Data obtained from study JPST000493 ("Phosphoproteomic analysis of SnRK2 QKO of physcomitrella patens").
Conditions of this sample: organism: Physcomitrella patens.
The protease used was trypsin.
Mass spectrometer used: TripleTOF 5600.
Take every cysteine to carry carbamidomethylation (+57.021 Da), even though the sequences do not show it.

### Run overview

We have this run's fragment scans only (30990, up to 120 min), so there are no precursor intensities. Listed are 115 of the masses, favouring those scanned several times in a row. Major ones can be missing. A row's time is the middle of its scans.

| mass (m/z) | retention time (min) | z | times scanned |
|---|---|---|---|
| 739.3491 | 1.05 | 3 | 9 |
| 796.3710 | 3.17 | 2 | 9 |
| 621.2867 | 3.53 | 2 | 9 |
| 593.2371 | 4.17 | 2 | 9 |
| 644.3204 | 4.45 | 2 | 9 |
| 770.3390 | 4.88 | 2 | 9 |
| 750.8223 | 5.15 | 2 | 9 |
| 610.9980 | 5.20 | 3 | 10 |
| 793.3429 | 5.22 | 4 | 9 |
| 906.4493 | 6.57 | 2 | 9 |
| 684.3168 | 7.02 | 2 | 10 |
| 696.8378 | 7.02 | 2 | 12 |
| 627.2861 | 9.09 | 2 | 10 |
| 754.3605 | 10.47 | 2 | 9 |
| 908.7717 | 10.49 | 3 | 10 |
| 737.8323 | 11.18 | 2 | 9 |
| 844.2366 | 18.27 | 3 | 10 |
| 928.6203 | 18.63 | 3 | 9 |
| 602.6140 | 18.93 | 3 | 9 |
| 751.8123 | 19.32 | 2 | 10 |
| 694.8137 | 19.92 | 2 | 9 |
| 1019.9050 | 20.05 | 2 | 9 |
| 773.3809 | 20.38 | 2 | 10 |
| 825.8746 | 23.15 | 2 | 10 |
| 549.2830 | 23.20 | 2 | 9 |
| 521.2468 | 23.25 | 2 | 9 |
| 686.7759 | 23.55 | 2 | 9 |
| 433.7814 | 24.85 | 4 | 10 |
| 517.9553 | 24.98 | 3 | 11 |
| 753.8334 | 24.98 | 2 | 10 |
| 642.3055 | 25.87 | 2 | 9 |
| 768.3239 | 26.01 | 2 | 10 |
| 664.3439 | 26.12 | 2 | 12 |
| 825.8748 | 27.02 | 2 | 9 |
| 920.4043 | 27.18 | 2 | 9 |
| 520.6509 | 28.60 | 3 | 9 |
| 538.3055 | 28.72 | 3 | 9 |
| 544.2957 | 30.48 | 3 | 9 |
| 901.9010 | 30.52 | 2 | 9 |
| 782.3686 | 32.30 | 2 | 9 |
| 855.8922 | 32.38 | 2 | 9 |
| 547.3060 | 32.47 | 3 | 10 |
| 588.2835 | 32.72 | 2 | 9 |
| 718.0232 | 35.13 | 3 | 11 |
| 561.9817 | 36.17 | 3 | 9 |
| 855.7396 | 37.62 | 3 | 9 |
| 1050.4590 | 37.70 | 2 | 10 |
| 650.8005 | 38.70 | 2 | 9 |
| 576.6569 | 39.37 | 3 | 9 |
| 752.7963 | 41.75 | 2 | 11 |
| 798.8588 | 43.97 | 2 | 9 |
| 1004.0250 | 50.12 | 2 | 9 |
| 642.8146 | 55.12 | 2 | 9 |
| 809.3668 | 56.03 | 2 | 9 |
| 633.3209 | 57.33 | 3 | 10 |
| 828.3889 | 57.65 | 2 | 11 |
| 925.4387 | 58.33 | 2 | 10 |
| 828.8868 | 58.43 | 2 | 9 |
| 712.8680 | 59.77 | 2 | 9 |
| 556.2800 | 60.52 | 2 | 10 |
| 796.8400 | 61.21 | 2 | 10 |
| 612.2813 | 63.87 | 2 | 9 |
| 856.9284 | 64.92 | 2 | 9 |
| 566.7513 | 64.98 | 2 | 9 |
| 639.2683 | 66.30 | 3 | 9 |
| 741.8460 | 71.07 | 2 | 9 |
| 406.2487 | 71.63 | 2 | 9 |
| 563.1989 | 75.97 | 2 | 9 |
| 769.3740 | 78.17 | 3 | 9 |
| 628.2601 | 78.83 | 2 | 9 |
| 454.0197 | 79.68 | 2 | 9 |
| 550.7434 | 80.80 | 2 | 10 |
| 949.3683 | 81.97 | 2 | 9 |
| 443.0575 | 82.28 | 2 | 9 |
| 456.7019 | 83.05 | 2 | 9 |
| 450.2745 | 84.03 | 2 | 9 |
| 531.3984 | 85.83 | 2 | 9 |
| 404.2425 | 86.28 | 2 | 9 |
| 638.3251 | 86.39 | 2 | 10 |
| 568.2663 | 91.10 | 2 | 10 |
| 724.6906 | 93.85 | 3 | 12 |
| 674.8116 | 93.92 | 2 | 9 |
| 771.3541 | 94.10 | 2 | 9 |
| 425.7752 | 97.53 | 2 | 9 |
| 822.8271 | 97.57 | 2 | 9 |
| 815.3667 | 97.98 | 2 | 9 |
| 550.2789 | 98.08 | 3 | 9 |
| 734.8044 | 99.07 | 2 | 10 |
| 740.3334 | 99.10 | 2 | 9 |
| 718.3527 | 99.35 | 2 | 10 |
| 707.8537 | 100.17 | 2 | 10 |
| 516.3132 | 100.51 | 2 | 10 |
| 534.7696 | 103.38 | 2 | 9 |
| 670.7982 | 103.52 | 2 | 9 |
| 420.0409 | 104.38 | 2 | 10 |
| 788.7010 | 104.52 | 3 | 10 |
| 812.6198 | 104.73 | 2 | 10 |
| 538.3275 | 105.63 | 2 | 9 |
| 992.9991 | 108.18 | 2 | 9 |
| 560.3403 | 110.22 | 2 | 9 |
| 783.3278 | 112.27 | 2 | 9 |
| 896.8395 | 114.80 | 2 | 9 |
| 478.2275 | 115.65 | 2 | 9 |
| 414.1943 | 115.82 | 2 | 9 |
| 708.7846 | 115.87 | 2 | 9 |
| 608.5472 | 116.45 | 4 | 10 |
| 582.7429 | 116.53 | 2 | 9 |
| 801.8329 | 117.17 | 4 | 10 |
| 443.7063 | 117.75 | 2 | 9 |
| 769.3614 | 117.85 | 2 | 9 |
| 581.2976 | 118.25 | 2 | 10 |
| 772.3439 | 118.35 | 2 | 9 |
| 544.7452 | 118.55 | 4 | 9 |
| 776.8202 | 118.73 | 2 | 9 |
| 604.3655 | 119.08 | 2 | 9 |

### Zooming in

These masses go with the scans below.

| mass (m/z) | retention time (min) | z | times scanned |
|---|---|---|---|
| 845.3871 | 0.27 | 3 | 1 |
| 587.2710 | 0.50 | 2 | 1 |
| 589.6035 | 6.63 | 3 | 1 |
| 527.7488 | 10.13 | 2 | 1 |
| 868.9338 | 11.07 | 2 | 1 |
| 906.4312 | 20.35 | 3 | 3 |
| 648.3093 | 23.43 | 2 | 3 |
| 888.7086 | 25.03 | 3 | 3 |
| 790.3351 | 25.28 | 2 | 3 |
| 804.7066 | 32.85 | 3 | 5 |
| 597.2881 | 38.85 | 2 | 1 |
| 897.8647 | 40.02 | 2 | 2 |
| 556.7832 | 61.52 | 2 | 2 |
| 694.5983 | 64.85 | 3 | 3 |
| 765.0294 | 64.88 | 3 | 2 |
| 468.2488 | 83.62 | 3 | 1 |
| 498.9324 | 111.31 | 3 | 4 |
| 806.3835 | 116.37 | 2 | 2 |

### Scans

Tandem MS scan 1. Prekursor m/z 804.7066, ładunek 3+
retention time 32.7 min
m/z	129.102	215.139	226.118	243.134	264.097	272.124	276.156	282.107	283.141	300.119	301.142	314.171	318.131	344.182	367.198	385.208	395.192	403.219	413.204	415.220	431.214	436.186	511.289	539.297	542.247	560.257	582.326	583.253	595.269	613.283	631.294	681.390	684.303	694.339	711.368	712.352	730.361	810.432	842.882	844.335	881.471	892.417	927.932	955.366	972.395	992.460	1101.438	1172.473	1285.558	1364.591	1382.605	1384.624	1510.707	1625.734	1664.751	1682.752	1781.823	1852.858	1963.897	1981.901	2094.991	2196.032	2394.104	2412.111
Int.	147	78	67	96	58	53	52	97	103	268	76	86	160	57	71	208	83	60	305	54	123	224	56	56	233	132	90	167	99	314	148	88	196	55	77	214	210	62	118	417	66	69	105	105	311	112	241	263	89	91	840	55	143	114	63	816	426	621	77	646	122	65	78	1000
Peak assignments: {"276.156": "y2", "436.186": "y3", "583.253": "y4", "684.303": "y5", "844.335": "y6", "972.395": "y7", "1101.438": "y8", "1172.473": "y9", "1285.558": "y10", "1382.605": "y11", "1510.707": "y12", "1625.734": "y13", "1682.752": "y14", "1781.823": "y15", "1852.858": "y16", "1981.901": "y17", "2094.991": "y18", "2196.032": "y19", "318.131": "b3", "431.214": "b4", "560.257": "b5", "631.294": "b6", "730.361": "b7", "129.102": "y1-H2O", "955.366": "y7-NH3", "1364.591": "y11-H2O", "1664.751": "y14-H2O", "1963.897": "y17-H2O", "300.119": "b3-H2O", "413.204": "b4-H2O", "542.247": "b5-H2O", "613.283": "b6-H2O", "712.352": "b7-H2O", "403.219": "a4", "2412.111": "precursor", "215.139": "internal-TL", "243.134": "internal-LE", "272.124": "internal-VGD", "314.171": "internal-LEA", "344.182": "internal-TLE", "415.220": "internal-TLEA"}
Candidate peptides:
- ESTLEAVGDKPLAEQCTFCEK	firm

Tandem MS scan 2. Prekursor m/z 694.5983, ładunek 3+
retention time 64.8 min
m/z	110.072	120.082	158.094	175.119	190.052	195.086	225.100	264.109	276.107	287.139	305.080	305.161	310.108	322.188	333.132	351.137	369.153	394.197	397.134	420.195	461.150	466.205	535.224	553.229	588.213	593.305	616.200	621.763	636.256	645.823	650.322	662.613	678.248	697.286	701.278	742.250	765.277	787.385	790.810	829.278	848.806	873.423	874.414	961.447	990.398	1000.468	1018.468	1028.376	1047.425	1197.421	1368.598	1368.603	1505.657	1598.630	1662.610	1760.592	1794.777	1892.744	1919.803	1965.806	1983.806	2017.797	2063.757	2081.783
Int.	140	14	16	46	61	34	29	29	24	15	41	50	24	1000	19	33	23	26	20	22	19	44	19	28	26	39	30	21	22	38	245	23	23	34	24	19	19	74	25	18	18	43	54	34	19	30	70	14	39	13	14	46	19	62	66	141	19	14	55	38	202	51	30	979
Peak assignments: {"175.119": "y1", "322.188": "y2", "593.305": "y5", "650.322": "y6", "787.385": "y7", "394.197": "y7²⁺", "874.414": "y8", "961.447": "y9", "1018.468": "y10", "1892.744": "y18", "190.052": "b1", "305.080": "b2", "616.200": "b5", "1760.592": "b17", "158.094": "y1-NH3", "305.161": "y2-NH3", "1000.468": "y10-H2O", "1368.603": "y14-H3PO4", "1505.657": "y15-H3PO4", "1794.777": "y18-H3PO4", "742.250": "b7-H3PO4", "829.278": "b8-H3PO4", "1197.421": "b12-H3PO4", "1662.610": "b17-H3PO4", "2081.783": "precursor", "195.086": "internal-HG", "225.100": "internal-SH", "369.153": "internal-SSHG", "110.072": "imm(H)", "120.082": "imm(F)"}
Candidate peptides:
- (+42.01)-M(+15.99)DSSHGS(+79.97)SHGSSHGGVDFR	fair
- (+42.01)-M(+15.99)DSSHGSS(+79.97)HGSSHGGVDFR	speculative
The peaks do not settle the modification site.

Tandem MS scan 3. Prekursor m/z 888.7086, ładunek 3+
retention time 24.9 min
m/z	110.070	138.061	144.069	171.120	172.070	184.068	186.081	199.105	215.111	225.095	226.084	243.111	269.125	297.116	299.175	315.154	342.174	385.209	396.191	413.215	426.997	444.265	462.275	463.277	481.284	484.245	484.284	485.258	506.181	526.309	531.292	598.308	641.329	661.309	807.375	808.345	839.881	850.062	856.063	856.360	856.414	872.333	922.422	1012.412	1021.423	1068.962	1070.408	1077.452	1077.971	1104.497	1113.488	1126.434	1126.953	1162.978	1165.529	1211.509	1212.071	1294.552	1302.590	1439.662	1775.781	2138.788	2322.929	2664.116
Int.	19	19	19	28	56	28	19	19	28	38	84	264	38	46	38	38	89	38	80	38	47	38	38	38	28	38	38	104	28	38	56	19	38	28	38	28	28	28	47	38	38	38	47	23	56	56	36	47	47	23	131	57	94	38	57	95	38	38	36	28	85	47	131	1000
Peak assignments: {"531.292": "y5", "922.422": "y8", "1165.529": "y10", "1302.590": "y11", "1439.662": "y12", "1012.412": "y17²⁺", "2138.788": "y18", "1126.434": "y19²⁺", "2322.929": "y20", "1211.509": "y21²⁺", "172.070": "b2", "243.111": "b3", "342.174": "b4", "413.215": "b5", "526.309": "b6", "641.329": "b7", "856.414": "b9", "1077.452": "y19-H3PO4²⁺", "225.095": "b3-H2O", "226.084": "b3-NH3", "396.191": "b5-NH3", "215.111": "a3", "856.063": "precursor-H3PO4³⁺", "2664.116": "precursor", "110.070": "imm(H)"}
Candidate peptides:
- NGAVAIDSQS(+79.97)SDHHGWDFEAQNAK	tentative
- NGAVAIDSQSS(+79.97)DHHGWDFEAQNAK	tentative
- NGAVAIDS(+79.97)QSSDHHGWDFEAQNAK	speculative
The peaks do not settle the modification site.

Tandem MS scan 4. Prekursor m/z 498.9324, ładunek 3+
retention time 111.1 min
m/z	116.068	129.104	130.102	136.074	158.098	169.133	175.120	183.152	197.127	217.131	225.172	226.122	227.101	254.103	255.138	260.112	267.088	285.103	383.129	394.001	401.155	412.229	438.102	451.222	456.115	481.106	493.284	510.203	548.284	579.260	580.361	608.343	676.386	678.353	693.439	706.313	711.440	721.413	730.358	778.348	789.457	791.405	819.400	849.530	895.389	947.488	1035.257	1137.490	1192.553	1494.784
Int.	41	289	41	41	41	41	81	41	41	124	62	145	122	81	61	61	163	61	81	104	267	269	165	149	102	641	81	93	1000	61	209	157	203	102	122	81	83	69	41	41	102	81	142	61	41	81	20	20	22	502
Peak assignments: {"175.120": "y1", "451.222": "y3", "226.122": "y3²⁺", "548.284": "y4", "676.386": "y5", "789.457": "y6", "510.203": "b4", "819.400": "b7", "412.229": "b4-H3PO4", "608.343": "b6-H3PO4", "849.530": "b8-H3PO4", "1494.784": "precursor"}
Candidate peptides:
- VSRS(+79.97)PVIKPFER	good
- VS(+79.97)RSPVIKPFER	speculative
The peaks do not settle the modification site.

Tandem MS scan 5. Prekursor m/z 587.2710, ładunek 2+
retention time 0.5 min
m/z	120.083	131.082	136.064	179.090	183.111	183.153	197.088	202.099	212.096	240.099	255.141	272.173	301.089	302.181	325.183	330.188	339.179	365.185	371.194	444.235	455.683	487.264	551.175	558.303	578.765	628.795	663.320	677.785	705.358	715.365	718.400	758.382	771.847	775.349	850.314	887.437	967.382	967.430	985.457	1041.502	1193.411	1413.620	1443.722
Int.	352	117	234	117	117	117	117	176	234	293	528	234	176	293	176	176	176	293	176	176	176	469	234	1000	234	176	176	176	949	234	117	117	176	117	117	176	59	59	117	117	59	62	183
Peak assignments: {"272.173": "y2", "487.264": "y4", "558.303": "y5", "985.457": "y8", "371.194": "b4-H3PO4", "120.083": "imm(F)"}
Candidate peptides:
- STS(+79.97)LFASQPR	fair

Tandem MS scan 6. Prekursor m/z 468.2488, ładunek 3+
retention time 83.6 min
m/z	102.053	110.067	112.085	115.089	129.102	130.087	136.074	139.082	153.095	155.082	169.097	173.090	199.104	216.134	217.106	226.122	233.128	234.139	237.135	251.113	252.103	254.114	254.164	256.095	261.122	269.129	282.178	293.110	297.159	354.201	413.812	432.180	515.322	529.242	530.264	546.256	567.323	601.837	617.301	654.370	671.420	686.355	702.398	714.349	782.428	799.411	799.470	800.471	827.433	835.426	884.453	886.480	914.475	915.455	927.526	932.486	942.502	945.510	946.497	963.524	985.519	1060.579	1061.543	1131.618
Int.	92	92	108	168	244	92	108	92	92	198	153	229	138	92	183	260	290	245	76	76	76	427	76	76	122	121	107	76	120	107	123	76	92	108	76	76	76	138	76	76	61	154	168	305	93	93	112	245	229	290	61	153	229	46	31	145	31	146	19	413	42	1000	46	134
Peak assignments: {"515.322": "y5", "671.420": "y6", "800.471": "y7", "963.524": "y8", "1060.579": "y9", "1131.618": "y10", "601.837": "y11²⁺", "129.102": "y1-H2O", "130.087": "y1-NH3", "216.134": "y2-H2O", "945.510": "y8-H2O", "946.497": "y8-NH3", "254.114": "b3-H2O", "102.053": "a1", "173.090": "a2", "136.074": "imm(Y)"}
Candidate peptides:
- EAAAPYERPALSK	firm

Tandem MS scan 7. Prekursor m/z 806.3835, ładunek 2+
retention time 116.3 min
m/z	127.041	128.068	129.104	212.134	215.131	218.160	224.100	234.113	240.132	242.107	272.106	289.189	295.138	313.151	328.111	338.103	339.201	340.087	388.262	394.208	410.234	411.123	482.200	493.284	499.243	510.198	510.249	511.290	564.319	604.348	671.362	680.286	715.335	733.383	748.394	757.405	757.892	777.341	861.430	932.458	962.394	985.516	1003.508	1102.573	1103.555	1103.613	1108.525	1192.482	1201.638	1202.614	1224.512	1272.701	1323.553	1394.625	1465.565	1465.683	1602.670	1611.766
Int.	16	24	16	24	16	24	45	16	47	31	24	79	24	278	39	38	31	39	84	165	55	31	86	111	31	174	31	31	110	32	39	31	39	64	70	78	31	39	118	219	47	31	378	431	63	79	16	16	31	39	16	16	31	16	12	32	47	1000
Peak assignments: {"289.189": "y3", "388.262": "y4", "733.383": "y7", "861.430": "y8", "932.458": "y9", "1003.508": "y10", "1102.573": "y11", "1201.638": "y12", "1272.701": "y13", "340.087": "b3", "411.123": "b4", "510.198": "b5", "1224.512": "b12", "1394.625": "b14", "1465.683": "b15", "129.104": "y1-H2O", "671.362": "y14-H3PO4²⁺", "313.151": "b4-H3PO4", "511.290": "b6-H3PO4", "482.200": "a5", "757.405": "precursor-H3PO4²⁺", "1611.766": "precursor"}
Candidate peptides:
- ATS(+79.97)AVVAAQESEVAAK	good
- AT(+79.97)SAVVAAQESEVAAK	speculative
The peaks do not settle the modification site.

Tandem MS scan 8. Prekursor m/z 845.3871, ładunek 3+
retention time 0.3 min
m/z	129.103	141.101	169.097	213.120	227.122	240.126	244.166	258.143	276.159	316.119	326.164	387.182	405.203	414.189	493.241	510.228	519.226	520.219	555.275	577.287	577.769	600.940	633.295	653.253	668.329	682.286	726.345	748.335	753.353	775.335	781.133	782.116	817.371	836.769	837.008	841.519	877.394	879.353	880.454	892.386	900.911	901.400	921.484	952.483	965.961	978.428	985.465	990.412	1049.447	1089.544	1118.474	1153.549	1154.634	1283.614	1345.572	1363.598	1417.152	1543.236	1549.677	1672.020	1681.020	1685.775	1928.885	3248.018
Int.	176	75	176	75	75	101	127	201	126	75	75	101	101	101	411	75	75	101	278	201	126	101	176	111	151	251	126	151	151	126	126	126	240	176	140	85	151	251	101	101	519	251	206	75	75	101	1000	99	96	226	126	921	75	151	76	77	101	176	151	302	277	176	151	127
Peak assignments: {"244.166": "y2", "817.371": "y7", "985.465": "y9", "493.241": "y9²⁺", "1153.549": "y11", "577.287": "y11²⁺", "258.143": "b2", "387.182": "b3", "653.253": "b5", "879.353": "b7", "978.428": "b8", "1049.447": "b9", "1549.677": "b15", "775.335": "b15²⁺", "129.103": "y1-H2O", "555.275": "b5-H3PO4", "880.454": "b8-H3PO4", "1118.474": "b10-H2O", "1283.614": "b13-H3PO4", "1363.598": "b13-H2O", "682.286": "b13-H2O²⁺", "726.345": "b15-H3PO4²⁺", "141.101": "internal-PA-CO", "169.097": "internal-PA"}
Candidate peptides:
- KEES(+79.97)VPEVASASSPAPAPM(+15.99)AEEPK	good

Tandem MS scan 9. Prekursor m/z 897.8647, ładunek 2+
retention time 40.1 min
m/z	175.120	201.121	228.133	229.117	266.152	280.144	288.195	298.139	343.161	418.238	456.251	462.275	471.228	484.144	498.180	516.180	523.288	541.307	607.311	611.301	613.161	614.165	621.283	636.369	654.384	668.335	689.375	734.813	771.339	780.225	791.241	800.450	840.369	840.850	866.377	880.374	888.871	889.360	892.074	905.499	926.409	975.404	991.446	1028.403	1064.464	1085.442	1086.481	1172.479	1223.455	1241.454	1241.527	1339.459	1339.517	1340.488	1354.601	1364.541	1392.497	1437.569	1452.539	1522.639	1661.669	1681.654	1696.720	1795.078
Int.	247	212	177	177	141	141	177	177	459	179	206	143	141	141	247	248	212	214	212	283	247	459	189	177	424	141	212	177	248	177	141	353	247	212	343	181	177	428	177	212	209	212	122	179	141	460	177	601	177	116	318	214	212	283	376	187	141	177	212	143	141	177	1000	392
Peak assignments: {"175.120": "y1", "611.301": "y4", "771.339": "y5", "1085.442": "y8", "1172.479": "y9", "1339.459": "y10", "1452.539": "y11", "229.117": "b2", "343.161": "b3", "456.251": "b4", "1241.527": "y10-H3PO4", "1354.601": "y11-H3PO4", "734.813": "y12-H3PO4²⁺", "1661.669": "y13-H2O", "926.409": "b9-H3PO4", "1522.639": "b13-H3PO4", "201.121": "a2", "888.871": "precursor-H2O²⁺", "889.360": "precursor-NH3²⁺"}
Candidate peptides:
- DLNLS(+79.97)SGEQCCYIR	firm

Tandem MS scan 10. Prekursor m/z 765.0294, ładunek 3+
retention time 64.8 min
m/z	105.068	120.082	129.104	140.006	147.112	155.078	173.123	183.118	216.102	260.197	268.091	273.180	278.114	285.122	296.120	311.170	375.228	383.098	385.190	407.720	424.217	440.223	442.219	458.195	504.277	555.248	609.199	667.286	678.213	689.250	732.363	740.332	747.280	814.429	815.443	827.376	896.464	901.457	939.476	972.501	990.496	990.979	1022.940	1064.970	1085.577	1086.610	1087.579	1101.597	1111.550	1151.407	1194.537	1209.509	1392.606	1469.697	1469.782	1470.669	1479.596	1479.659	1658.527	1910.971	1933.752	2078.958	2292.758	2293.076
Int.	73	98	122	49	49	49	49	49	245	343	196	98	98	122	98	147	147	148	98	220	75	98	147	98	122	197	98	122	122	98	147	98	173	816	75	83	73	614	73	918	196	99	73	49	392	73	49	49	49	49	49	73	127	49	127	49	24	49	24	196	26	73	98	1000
Peak assignments: {"147.112": "y1", "260.197": "y2", "375.228": "y3", "814.429": "y7", "407.720": "y7²⁺", "901.457": "y8", "972.501": "y9", "1085.577": "y10", "1469.782": "y13", "1910.971": "y17", "216.102": "b2", "383.098": "b3", "609.199": "b5", "1392.606": "b12", "1479.659": "b13", "740.332": "b13²⁺", "129.104": "y1-H2O", "990.496": "y18-H3PO4²⁺", "285.122": "b3-H3PO4", "678.213": "b6-H2O", "1064.970": "b19-H2O²⁺", "732.363": "precursor-H3PO4³⁺", "2293.076": "precursor", "311.170": "internal-PNV", "385.190": "internal-PTW"}
Candidate peptides:
- SQS(+79.97)PESKPTWLASPNVEDLK	firm

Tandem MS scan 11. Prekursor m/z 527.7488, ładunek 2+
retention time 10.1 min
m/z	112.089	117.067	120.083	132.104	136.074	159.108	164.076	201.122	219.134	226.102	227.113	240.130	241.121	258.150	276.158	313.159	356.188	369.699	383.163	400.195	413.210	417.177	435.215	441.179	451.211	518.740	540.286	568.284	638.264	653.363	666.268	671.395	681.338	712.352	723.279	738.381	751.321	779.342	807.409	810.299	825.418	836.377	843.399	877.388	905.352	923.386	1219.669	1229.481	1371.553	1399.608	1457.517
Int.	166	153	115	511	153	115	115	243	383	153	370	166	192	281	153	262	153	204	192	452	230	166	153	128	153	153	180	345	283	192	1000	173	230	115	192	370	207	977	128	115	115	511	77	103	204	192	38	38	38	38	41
Peak assignments: {"132.104": "y1", "219.134": "y2", "276.158": "y3", "666.268": "b6", "779.342": "b7", "836.377": "b8", "923.386": "b9", "201.122": "y2-H2O", "258.150": "y3-H2O", "227.113": "b2-NH3", "313.159": "b3-H2O", "400.195": "b4-H3PO4", "568.284": "b6-H3PO4", "738.381": "b8-H3PO4", "369.699": "b8-H3PO4²⁺", "825.418": "b9-H3PO4", "413.210": "b9-H3PO4²⁺", "518.740": "precursor-H2O²⁺", "112.089": "imm(R-NH3)"}
Candidate peptides:
- SRSS(+79.97)PALGSL	tentative
- SRS(+79.97)SPALGSL	speculative
- S(+79.97)RSSPALGSL	speculative
The peaks do not settle the modification site.

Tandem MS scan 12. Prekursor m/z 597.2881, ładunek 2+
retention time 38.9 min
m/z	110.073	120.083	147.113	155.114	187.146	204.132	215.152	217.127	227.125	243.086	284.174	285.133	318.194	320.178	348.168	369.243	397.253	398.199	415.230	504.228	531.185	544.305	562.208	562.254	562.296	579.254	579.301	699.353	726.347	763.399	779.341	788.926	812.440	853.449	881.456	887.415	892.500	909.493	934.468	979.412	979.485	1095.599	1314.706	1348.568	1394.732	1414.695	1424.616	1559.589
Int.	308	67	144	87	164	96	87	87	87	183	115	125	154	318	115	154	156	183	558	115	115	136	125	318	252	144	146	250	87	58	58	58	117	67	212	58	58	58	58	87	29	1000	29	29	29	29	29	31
Peak assignments: {"147.113": "y1", "204.132": "y2", "415.230": "y4", "562.296": "y5", "699.353": "y6", "812.440": "y7", "779.341": "b6", "398.199": "y4-NH3", "881.456": "y8-H2O", "110.073": "imm(H)", "120.083": "imm(F)"}
Candidate peptides:
- T(+79.97)ISIHFPNGK	tentative
- TIS(+79.97)IHFPNGK	tentative
The peaks do not settle the modification site.

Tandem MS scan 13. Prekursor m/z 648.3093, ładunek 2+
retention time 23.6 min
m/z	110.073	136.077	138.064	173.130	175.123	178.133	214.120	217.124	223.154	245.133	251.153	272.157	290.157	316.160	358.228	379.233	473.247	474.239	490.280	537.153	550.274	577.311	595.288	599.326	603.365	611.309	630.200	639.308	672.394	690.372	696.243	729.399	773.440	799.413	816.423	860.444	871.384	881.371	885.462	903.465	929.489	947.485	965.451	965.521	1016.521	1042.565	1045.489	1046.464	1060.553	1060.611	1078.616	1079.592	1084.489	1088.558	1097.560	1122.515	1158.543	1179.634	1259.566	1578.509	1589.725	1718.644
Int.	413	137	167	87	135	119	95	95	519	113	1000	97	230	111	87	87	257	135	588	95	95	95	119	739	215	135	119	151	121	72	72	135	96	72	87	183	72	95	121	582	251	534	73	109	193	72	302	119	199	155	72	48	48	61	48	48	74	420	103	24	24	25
Peak assignments: {"175.123": "y1", "490.280": "y4", "603.365": "y5", "1045.489": "y9", "1158.543": "y10", "251.153": "b2", "473.247": "y4-NH3", "672.394": "y6-H3PO4", "773.440": "y7-H3PO4", "947.485": "y9-H3PO4", "595.288": "b6-H3PO4", "223.154": "a2", "599.326": "precursor-H3PO4²⁺", "639.308": "precursor-H2O²⁺", "110.073": "imm(H)"}
Candidate peptides:
- HLSSTS(+79.97)LPFAR	fair
- HLSST(+79.97)SLPFAR	speculative
- HLSS(+79.97)TSLPFAR	speculative
The peaks do not settle the modification site.

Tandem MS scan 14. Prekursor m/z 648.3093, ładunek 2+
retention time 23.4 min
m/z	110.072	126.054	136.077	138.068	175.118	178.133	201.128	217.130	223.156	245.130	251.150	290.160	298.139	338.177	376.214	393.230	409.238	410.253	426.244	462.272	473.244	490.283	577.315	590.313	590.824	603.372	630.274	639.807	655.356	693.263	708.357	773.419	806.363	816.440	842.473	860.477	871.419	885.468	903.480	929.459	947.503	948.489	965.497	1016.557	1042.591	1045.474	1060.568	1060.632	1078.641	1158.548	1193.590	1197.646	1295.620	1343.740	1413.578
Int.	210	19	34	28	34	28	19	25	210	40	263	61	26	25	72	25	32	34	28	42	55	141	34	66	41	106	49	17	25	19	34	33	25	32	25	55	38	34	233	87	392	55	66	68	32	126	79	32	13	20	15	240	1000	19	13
Peak assignments: {"175.118": "y1", "393.230": "y3", "490.283": "y4", "603.372": "y5", "871.419": "y7", "1045.474": "y9", "1158.548": "y10", "251.150": "b2", "338.177": "b3", "693.263": "b6", "473.244": "y4-NH3", "773.419": "y7-H3PO4", "860.477": "y8-H3PO4", "947.503": "y9-H3PO4", "1060.568": "y10-H3PO4", "708.357": "b7-H3PO4", "223.156": "a2", "639.807": "precursor-NH3²⁺", "1295.620": "precursor", "245.130": "internal-PF", "110.072": "imm(H)"}
Candidate peptides:
- HLSSTS(+79.97)LPFAR	tentative
- HLSST(+79.97)SLPFAR	tentative
- HLSS(+79.97)TSLPFAR	speculative
The peaks do not settle the modification site.

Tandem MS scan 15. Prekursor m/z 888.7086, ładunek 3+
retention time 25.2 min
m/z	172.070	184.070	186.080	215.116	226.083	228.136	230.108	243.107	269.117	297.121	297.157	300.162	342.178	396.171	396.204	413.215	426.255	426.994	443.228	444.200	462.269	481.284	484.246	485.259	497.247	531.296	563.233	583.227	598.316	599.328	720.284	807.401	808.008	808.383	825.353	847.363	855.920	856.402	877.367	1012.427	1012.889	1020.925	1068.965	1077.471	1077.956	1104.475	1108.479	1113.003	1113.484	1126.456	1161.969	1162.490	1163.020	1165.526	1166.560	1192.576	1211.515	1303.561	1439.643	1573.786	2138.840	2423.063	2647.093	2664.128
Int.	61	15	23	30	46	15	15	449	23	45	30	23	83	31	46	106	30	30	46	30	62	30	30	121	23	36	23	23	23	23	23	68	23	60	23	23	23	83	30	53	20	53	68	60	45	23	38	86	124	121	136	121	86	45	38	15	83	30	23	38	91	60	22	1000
Peak assignments: {"531.296": "y5", "807.401": "y7", "1165.526": "y10", "1439.643": "y12", "2138.840": "y18", "1126.456": "y19²⁺", "1161.969": "y20²⁺", "1211.515": "y21²⁺", "808.008": "y21³⁺", "172.070": "b2", "243.107": "b3", "342.178": "b4", "413.215": "b5", "856.402": "b9", "443.228": "y4-NH3", "1020.925": "y18-H3PO4²⁺", "1077.471": "y19-H3PO4²⁺", "1113.003": "y20-H3PO4²⁺", "226.083": "b3-NH3", "215.116": "a3", "228.136": "internal-GAV"}
Candidate peptides:
- NGAVAIDSQS(+79.97)SDHHGWDFEAQNAK	speculative
- NGAVAIDSQSS(+79.97)DHHGWDFEAQNAK	speculative
- NGAVAIDS(+79.97)QSSDHHGWDFEAQNAK	speculative
The peaks do not settle the modification site.

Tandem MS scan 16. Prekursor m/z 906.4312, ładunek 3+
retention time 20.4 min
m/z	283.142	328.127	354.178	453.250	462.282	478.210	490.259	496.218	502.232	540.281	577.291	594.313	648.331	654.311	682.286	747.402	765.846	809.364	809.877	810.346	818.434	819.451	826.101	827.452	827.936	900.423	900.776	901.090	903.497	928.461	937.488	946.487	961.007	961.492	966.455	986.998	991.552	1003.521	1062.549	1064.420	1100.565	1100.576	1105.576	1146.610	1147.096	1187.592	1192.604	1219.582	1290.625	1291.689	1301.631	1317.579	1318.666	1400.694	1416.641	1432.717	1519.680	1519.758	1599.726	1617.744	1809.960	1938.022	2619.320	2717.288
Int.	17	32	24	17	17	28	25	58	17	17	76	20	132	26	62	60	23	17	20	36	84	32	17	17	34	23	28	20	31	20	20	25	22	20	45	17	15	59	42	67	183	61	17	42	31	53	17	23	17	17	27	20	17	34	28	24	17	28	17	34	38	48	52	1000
Peak assignments: {"490.259": "y5", "577.291": "y6", "648.331": "y7", "747.402": "y8", "818.434": "y9", "946.487": "y10", "1003.521": "y11", "1100.565": "y12", "1187.592": "y13", "594.313": "y13²⁺", "1301.631": "y14", "1400.694": "y15", "1809.960": "y19", "1938.022": "y20", "1062.549": "y21²⁺", "1146.610": "y23²⁺", "1064.420": "b10", "1317.579": "b13", "1416.641": "b14", "765.846": "b15²⁺", "1617.744": "b16", "809.364": "b16²⁺", "961.007": "y20-NH3²⁺", "328.127": "b5-H3PO4", "496.218": "b7-H3PO4", "682.286": "b8-H3PO4", "810.346": "b9-H3PO4", "966.455": "b10-H3PO4", "1219.582": "b13-H3PO4", "1318.666": "b14-H3PO4", "1432.717": "b15-H3PO4", "1519.758": "b16-H3PO4", "1599.726": "b16-H2O", "900.423": "precursor-H2O³⁺", "2717.288": "precursor", "283.142": "internal-PGQ", "354.178": "internal-PGQA"}
Candidate peptides:
- S(+79.97)GSGGPAWQRPGVVNSPGQAVASGSQAK	tentative
- SGS(+79.97)GGPAWQRPGVVNSPGQAVASGSQAK	tentative
The peaks do not settle the modification site.

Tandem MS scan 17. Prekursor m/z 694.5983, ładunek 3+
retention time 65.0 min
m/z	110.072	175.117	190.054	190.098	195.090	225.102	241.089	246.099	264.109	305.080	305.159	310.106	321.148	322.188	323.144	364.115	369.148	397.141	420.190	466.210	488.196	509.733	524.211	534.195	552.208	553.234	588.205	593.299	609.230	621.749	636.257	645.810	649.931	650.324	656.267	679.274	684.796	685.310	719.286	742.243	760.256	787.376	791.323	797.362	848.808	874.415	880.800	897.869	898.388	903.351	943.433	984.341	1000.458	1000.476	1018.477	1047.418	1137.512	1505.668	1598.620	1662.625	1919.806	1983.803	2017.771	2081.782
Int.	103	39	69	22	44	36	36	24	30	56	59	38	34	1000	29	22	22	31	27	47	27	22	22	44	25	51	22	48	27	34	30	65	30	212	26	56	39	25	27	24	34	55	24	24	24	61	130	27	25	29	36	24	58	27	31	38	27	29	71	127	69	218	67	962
Peak assignments: {"175.117": "y1", "322.188": "y2", "593.299": "y5", "650.324": "y6", "787.376": "y7", "874.415": "y8", "190.054": "b1", "305.080": "b2", "760.256": "b7", "984.341": "b9", "880.800": "b17²⁺", "305.159": "y2-NH3", "420.190": "y3-NH3", "943.433": "y9-H3PO4", "1000.458": "y10-H3PO4", "1137.512": "y11-H3PO4", "684.796": "y14-H3PO4²⁺", "1505.668": "y15-H3PO4", "897.869": "y18-H3PO4²⁺", "552.208": "b5-CH4SO", "742.243": "b7-H2O", "1662.625": "b17-H3PO4", "364.115": "a3", "2081.782": "precursor", "369.148": "internal-SSHG", "110.072": "imm(H)"}
Candidate peptides:
- (+42.01)-M(+15.99)DSSHGSSHGS(+79.97)SHGGVDFR	fair
- (+42.01)-M(+15.99)DSSHGSS(+79.97)HGSSHGGVDFR	speculative
The peaks do not settle the modification site.

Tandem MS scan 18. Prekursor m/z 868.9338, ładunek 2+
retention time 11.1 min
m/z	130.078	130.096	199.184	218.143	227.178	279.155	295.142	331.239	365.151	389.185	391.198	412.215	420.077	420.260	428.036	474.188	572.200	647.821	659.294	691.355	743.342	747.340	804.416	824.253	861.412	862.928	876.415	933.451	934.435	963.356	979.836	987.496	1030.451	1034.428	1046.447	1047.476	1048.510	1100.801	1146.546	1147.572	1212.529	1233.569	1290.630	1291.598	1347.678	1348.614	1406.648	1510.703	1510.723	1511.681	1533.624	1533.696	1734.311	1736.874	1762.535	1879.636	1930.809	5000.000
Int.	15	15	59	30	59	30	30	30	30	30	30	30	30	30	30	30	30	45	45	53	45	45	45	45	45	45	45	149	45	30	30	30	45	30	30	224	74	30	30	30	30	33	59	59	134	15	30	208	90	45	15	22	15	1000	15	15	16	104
Peak assignments: {"331.239": "y3", "691.355": "y6", "876.415": "y8", "933.451": "y9", "1047.476": "y10", "1146.546": "y11", "1233.569": "y12", "1290.630": "y13", "1510.703": "y15", "227.178": "b2", "804.416": "b8", "1406.648": "b14", "1030.451": "y10-NH3", "747.340": "y15-NH3²⁺", "199.184": "a2", "1736.874": "precursor", "391.198": "internal-IYGG"}
Candidate peptides:
- IIYGGSVNGANCAELAK	firm

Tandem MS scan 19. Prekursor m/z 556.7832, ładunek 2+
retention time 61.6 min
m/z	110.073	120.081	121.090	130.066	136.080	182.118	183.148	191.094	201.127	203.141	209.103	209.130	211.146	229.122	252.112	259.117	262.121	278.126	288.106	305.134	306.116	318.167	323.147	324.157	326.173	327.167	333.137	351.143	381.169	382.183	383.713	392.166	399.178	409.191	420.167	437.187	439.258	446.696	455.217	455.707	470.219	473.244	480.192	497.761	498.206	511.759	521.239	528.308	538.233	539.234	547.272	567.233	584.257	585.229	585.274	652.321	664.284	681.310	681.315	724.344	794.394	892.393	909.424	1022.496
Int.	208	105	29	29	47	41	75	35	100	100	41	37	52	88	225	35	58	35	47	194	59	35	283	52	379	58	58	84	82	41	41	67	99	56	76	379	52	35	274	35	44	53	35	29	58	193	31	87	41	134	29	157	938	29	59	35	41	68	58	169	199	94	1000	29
Peak assignments: -
Candidate peptides: unassigned

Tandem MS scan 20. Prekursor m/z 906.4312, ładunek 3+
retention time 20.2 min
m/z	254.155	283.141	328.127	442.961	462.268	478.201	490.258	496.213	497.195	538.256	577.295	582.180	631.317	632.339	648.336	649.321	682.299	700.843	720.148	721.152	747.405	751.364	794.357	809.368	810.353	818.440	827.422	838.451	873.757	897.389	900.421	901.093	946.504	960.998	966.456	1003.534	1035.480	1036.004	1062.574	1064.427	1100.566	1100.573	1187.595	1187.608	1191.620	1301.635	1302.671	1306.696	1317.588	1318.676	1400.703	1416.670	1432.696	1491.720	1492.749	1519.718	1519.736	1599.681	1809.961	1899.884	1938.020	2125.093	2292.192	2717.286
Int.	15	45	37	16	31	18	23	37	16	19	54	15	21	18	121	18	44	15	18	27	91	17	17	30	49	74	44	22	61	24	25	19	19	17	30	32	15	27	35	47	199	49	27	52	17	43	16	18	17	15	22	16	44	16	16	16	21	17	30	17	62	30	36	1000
Peak assignments: {"490.258": "y5", "577.295": "y6", "648.336": "y7", "747.405": "y8", "818.440": "y9", "946.504": "y10", "1003.534": "y11", "1100.566": "y12", "1187.595": "y13", "1301.635": "y14", "1400.703": "y15", "827.422": "y18²⁺", "1809.961": "y19", "1938.020": "y20", "2292.192": "y23", "1064.427": "b10", "1317.588": "b13", "1416.670": "b14", "809.368": "b16²⁺", "1899.884": "b19", "1035.480": "b21²⁺", "631.317": "y7-NH3", "960.998": "y20-NH3²⁺", "328.127": "b5-H3PO4", "496.213": "b7-H3PO4", "682.299": "b8-H3PO4", "810.353": "b9-H3PO4", "966.456": "b10-H3PO4", "1318.676": "b14-H3PO4", "1432.696": "b15-H3PO4", "1519.736": "b16-H3PO4", "1599.681": "b16-H2O", "873.757": "precursor-H3PO4³⁺", "900.421": "precursor-H2O³⁺", "2717.286": "precursor", "283.141": "internal-PGQ"}
Candidate peptides:
- S(+79.97)GSGGPAWQRPGVVNSPGQAVASGSQAK	fair
- SGS(+79.97)GGPAWQRPGVVNSPGQAVASGSQAK	speculative
The peaks do not settle the modification site.

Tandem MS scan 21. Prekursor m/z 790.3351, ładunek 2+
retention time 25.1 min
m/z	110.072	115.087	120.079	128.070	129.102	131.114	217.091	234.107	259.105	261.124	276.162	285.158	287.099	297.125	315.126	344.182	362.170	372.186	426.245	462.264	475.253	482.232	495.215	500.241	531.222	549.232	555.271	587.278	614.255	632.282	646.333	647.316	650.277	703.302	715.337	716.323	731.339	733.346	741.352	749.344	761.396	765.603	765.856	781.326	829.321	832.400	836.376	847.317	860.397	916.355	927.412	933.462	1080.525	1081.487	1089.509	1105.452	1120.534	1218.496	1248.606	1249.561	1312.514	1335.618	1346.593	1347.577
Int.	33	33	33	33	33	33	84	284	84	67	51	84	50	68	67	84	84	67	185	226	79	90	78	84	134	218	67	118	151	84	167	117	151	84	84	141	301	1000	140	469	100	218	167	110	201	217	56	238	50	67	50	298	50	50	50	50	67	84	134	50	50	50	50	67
Peak assignments: {"234.107": "y2", "362.170": "y3", "475.253": "y4", "733.346": "y7", "832.400": "y8", "933.462": "y9", "1080.525": "y10", "847.317": "b8", "1218.496": "b12", "715.337": "y7-H2O", "716.323": "y7-NH3", "315.126": "b4-H3PO4", "549.232": "b6-H3PO4", "650.277": "b7-H3PO4", "749.344": "b8-H3PO4", "829.321": "b8-H2O", "836.376": "b9-H3PO4", "916.355": "b9-H2O", "1120.534": "b12-H3PO4", "1248.606": "b13-H3PO4", "1335.618": "b14-H3PO4", "741.352": "precursor-H3PO4²⁺", "781.326": "precursor-H2O²⁺", "372.186": "internal-SGNL", "120.079": "imm(F)"}
Candidate peptides:
- SASS(+79.97)SFTVSGNLQSQ	speculative
- S(+79.97)ASSSFTVSGNLQSQ	speculative
- SAS(+79.97)SSFTVSGNLQSQ	speculative
- SASSS(+79.97)FTVSGNLQSQ	speculative
The peaks do not settle the modification site.

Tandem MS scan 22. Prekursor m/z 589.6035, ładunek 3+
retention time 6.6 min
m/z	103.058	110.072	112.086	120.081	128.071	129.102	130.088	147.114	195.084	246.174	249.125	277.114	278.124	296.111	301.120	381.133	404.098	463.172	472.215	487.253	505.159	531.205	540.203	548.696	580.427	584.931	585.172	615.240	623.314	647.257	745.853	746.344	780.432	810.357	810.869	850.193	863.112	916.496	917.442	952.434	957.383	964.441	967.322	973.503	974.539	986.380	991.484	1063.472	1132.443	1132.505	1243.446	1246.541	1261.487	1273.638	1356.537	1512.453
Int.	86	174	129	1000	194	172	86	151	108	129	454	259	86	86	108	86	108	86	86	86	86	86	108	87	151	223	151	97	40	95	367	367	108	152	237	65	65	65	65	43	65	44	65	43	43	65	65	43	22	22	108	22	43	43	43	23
Peak assignments: {"147.114": "y1", "916.496": "y8", "973.503": "y9", "487.253": "y9²⁺", "1273.638": "y11", "745.853": "y13²⁺", "810.357": "y14²⁺", "277.114": "b2", "1261.487": "b11", "129.102": "y1-H2O", "130.088": "y1-NH3", "1243.446": "b11-H2O", "249.125": "a2", "110.072": "imm(H)", "120.081": "imm(F)"}
Candidate peptides:
- FEGCYHGHADSFLVK	firm

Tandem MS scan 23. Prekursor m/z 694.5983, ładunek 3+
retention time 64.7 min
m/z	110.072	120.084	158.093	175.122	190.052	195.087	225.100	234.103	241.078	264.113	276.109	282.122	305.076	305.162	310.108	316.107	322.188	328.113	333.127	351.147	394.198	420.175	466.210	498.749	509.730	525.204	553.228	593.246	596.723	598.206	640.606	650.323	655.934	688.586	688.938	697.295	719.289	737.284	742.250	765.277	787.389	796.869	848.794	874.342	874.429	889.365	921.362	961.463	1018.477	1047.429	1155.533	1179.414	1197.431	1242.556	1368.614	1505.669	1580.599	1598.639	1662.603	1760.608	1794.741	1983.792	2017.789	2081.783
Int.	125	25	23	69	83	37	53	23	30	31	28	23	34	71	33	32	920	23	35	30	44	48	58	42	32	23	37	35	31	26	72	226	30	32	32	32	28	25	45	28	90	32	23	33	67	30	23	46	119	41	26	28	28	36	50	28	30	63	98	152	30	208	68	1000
Peak assignments: {"175.122": "y1", "322.188": "y2", "650.323": "y6", "787.389": "y7", "394.198": "y7²⁺", "874.429": "y8", "961.463": "y9", "1018.477": "y10", "509.730": "y10²⁺", "1155.533": "y11", "1242.556": "y12", "889.365": "y17²⁺", "593.246": "y17³⁺", "190.052": "b1", "305.076": "b2", "1760.608": "b17", "158.093": "y1-NH3", "305.162": "y2-NH3", "1368.614": "y14-H2O", "1505.669": "y15-H2O", "796.869": "y16-H3PO4²⁺", "1794.741": "y18-H3PO4", "598.206": "b5-H3PO4", "328.113": "b6-H3PO4²⁺", "742.250": "b7-H3PO4", "1197.431": "b12-H3PO4", "1662.603": "b17-H3PO4", "688.586": "precursor-H2O³⁺", "688.938": "precursor-NH3³⁺", "2081.783": "precursor", "195.087": "internal-HG", "225.100": "internal-SH", "282.122": "internal-HGS", "110.072": "imm(H)", "120.084": "imm(F)"}
Candidate peptides:
- (+42.01)-M(+15.99)DSS(+79.97)HGSSHGSSHGGVDFR	tentative
- (+42.01)-M(+15.99)DSSHGS(+79.97)SHGSSHGGVDFR	speculative
- (+42.01)-M(+15.99)DS(+79.97)SHGSSHGSSHGGVDFR	speculative
The peaks do not settle the modification site.

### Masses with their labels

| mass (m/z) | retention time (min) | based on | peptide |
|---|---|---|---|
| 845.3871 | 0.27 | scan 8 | KEES(+79.97)VPEVASASSPAPAPM(+15.99)AEEPK |
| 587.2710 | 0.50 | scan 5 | STS(+79.97)LFASQPR (uncertain) |
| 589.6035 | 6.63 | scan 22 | FEGCYHGHADSFLVK |
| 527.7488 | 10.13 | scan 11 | SRSS(+79.97)PALGSL (site uncertain) |
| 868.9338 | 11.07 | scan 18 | IIYGGSVNGANCAELAK |
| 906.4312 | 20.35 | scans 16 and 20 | S(+79.97)GSGGPAWQRPGVVNSPGQAVASGSQAK (site uncertain) |
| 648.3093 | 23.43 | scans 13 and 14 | HLSSTS(+79.97)LPFAR (site uncertain) |
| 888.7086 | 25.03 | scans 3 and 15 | NGAVAIDSQS(+79.97)SDHHGWDFEAQNAK (site uncertain) |
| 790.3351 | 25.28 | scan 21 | SASS(+79.97)SFTVSGNLQSQ (site uncertain) |
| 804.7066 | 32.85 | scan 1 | ESTLEAVGDKPLAEQCTFCEK |
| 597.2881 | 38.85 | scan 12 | T(+79.97)ISIHFPNGK (site uncertain) |
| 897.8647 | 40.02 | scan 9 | DLNLS(+79.97)SGEQCCYIR |
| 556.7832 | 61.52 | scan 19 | no label |
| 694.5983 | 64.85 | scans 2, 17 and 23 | (+42.01)-M(+15.99)DSSHGSSHGS(+79.97)SHGGVDFR (site uncertain) |
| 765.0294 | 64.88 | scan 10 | SQS(+79.97)PESKPTWLASPNVEDLK |
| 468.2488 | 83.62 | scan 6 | EAAAPYERPALSK |
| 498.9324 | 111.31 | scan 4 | VSRS(+79.97)PVIKPFER (site uncertain) |
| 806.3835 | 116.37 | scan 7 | ATS(+79.97)AVVAAQESEVAAK (site uncertain) |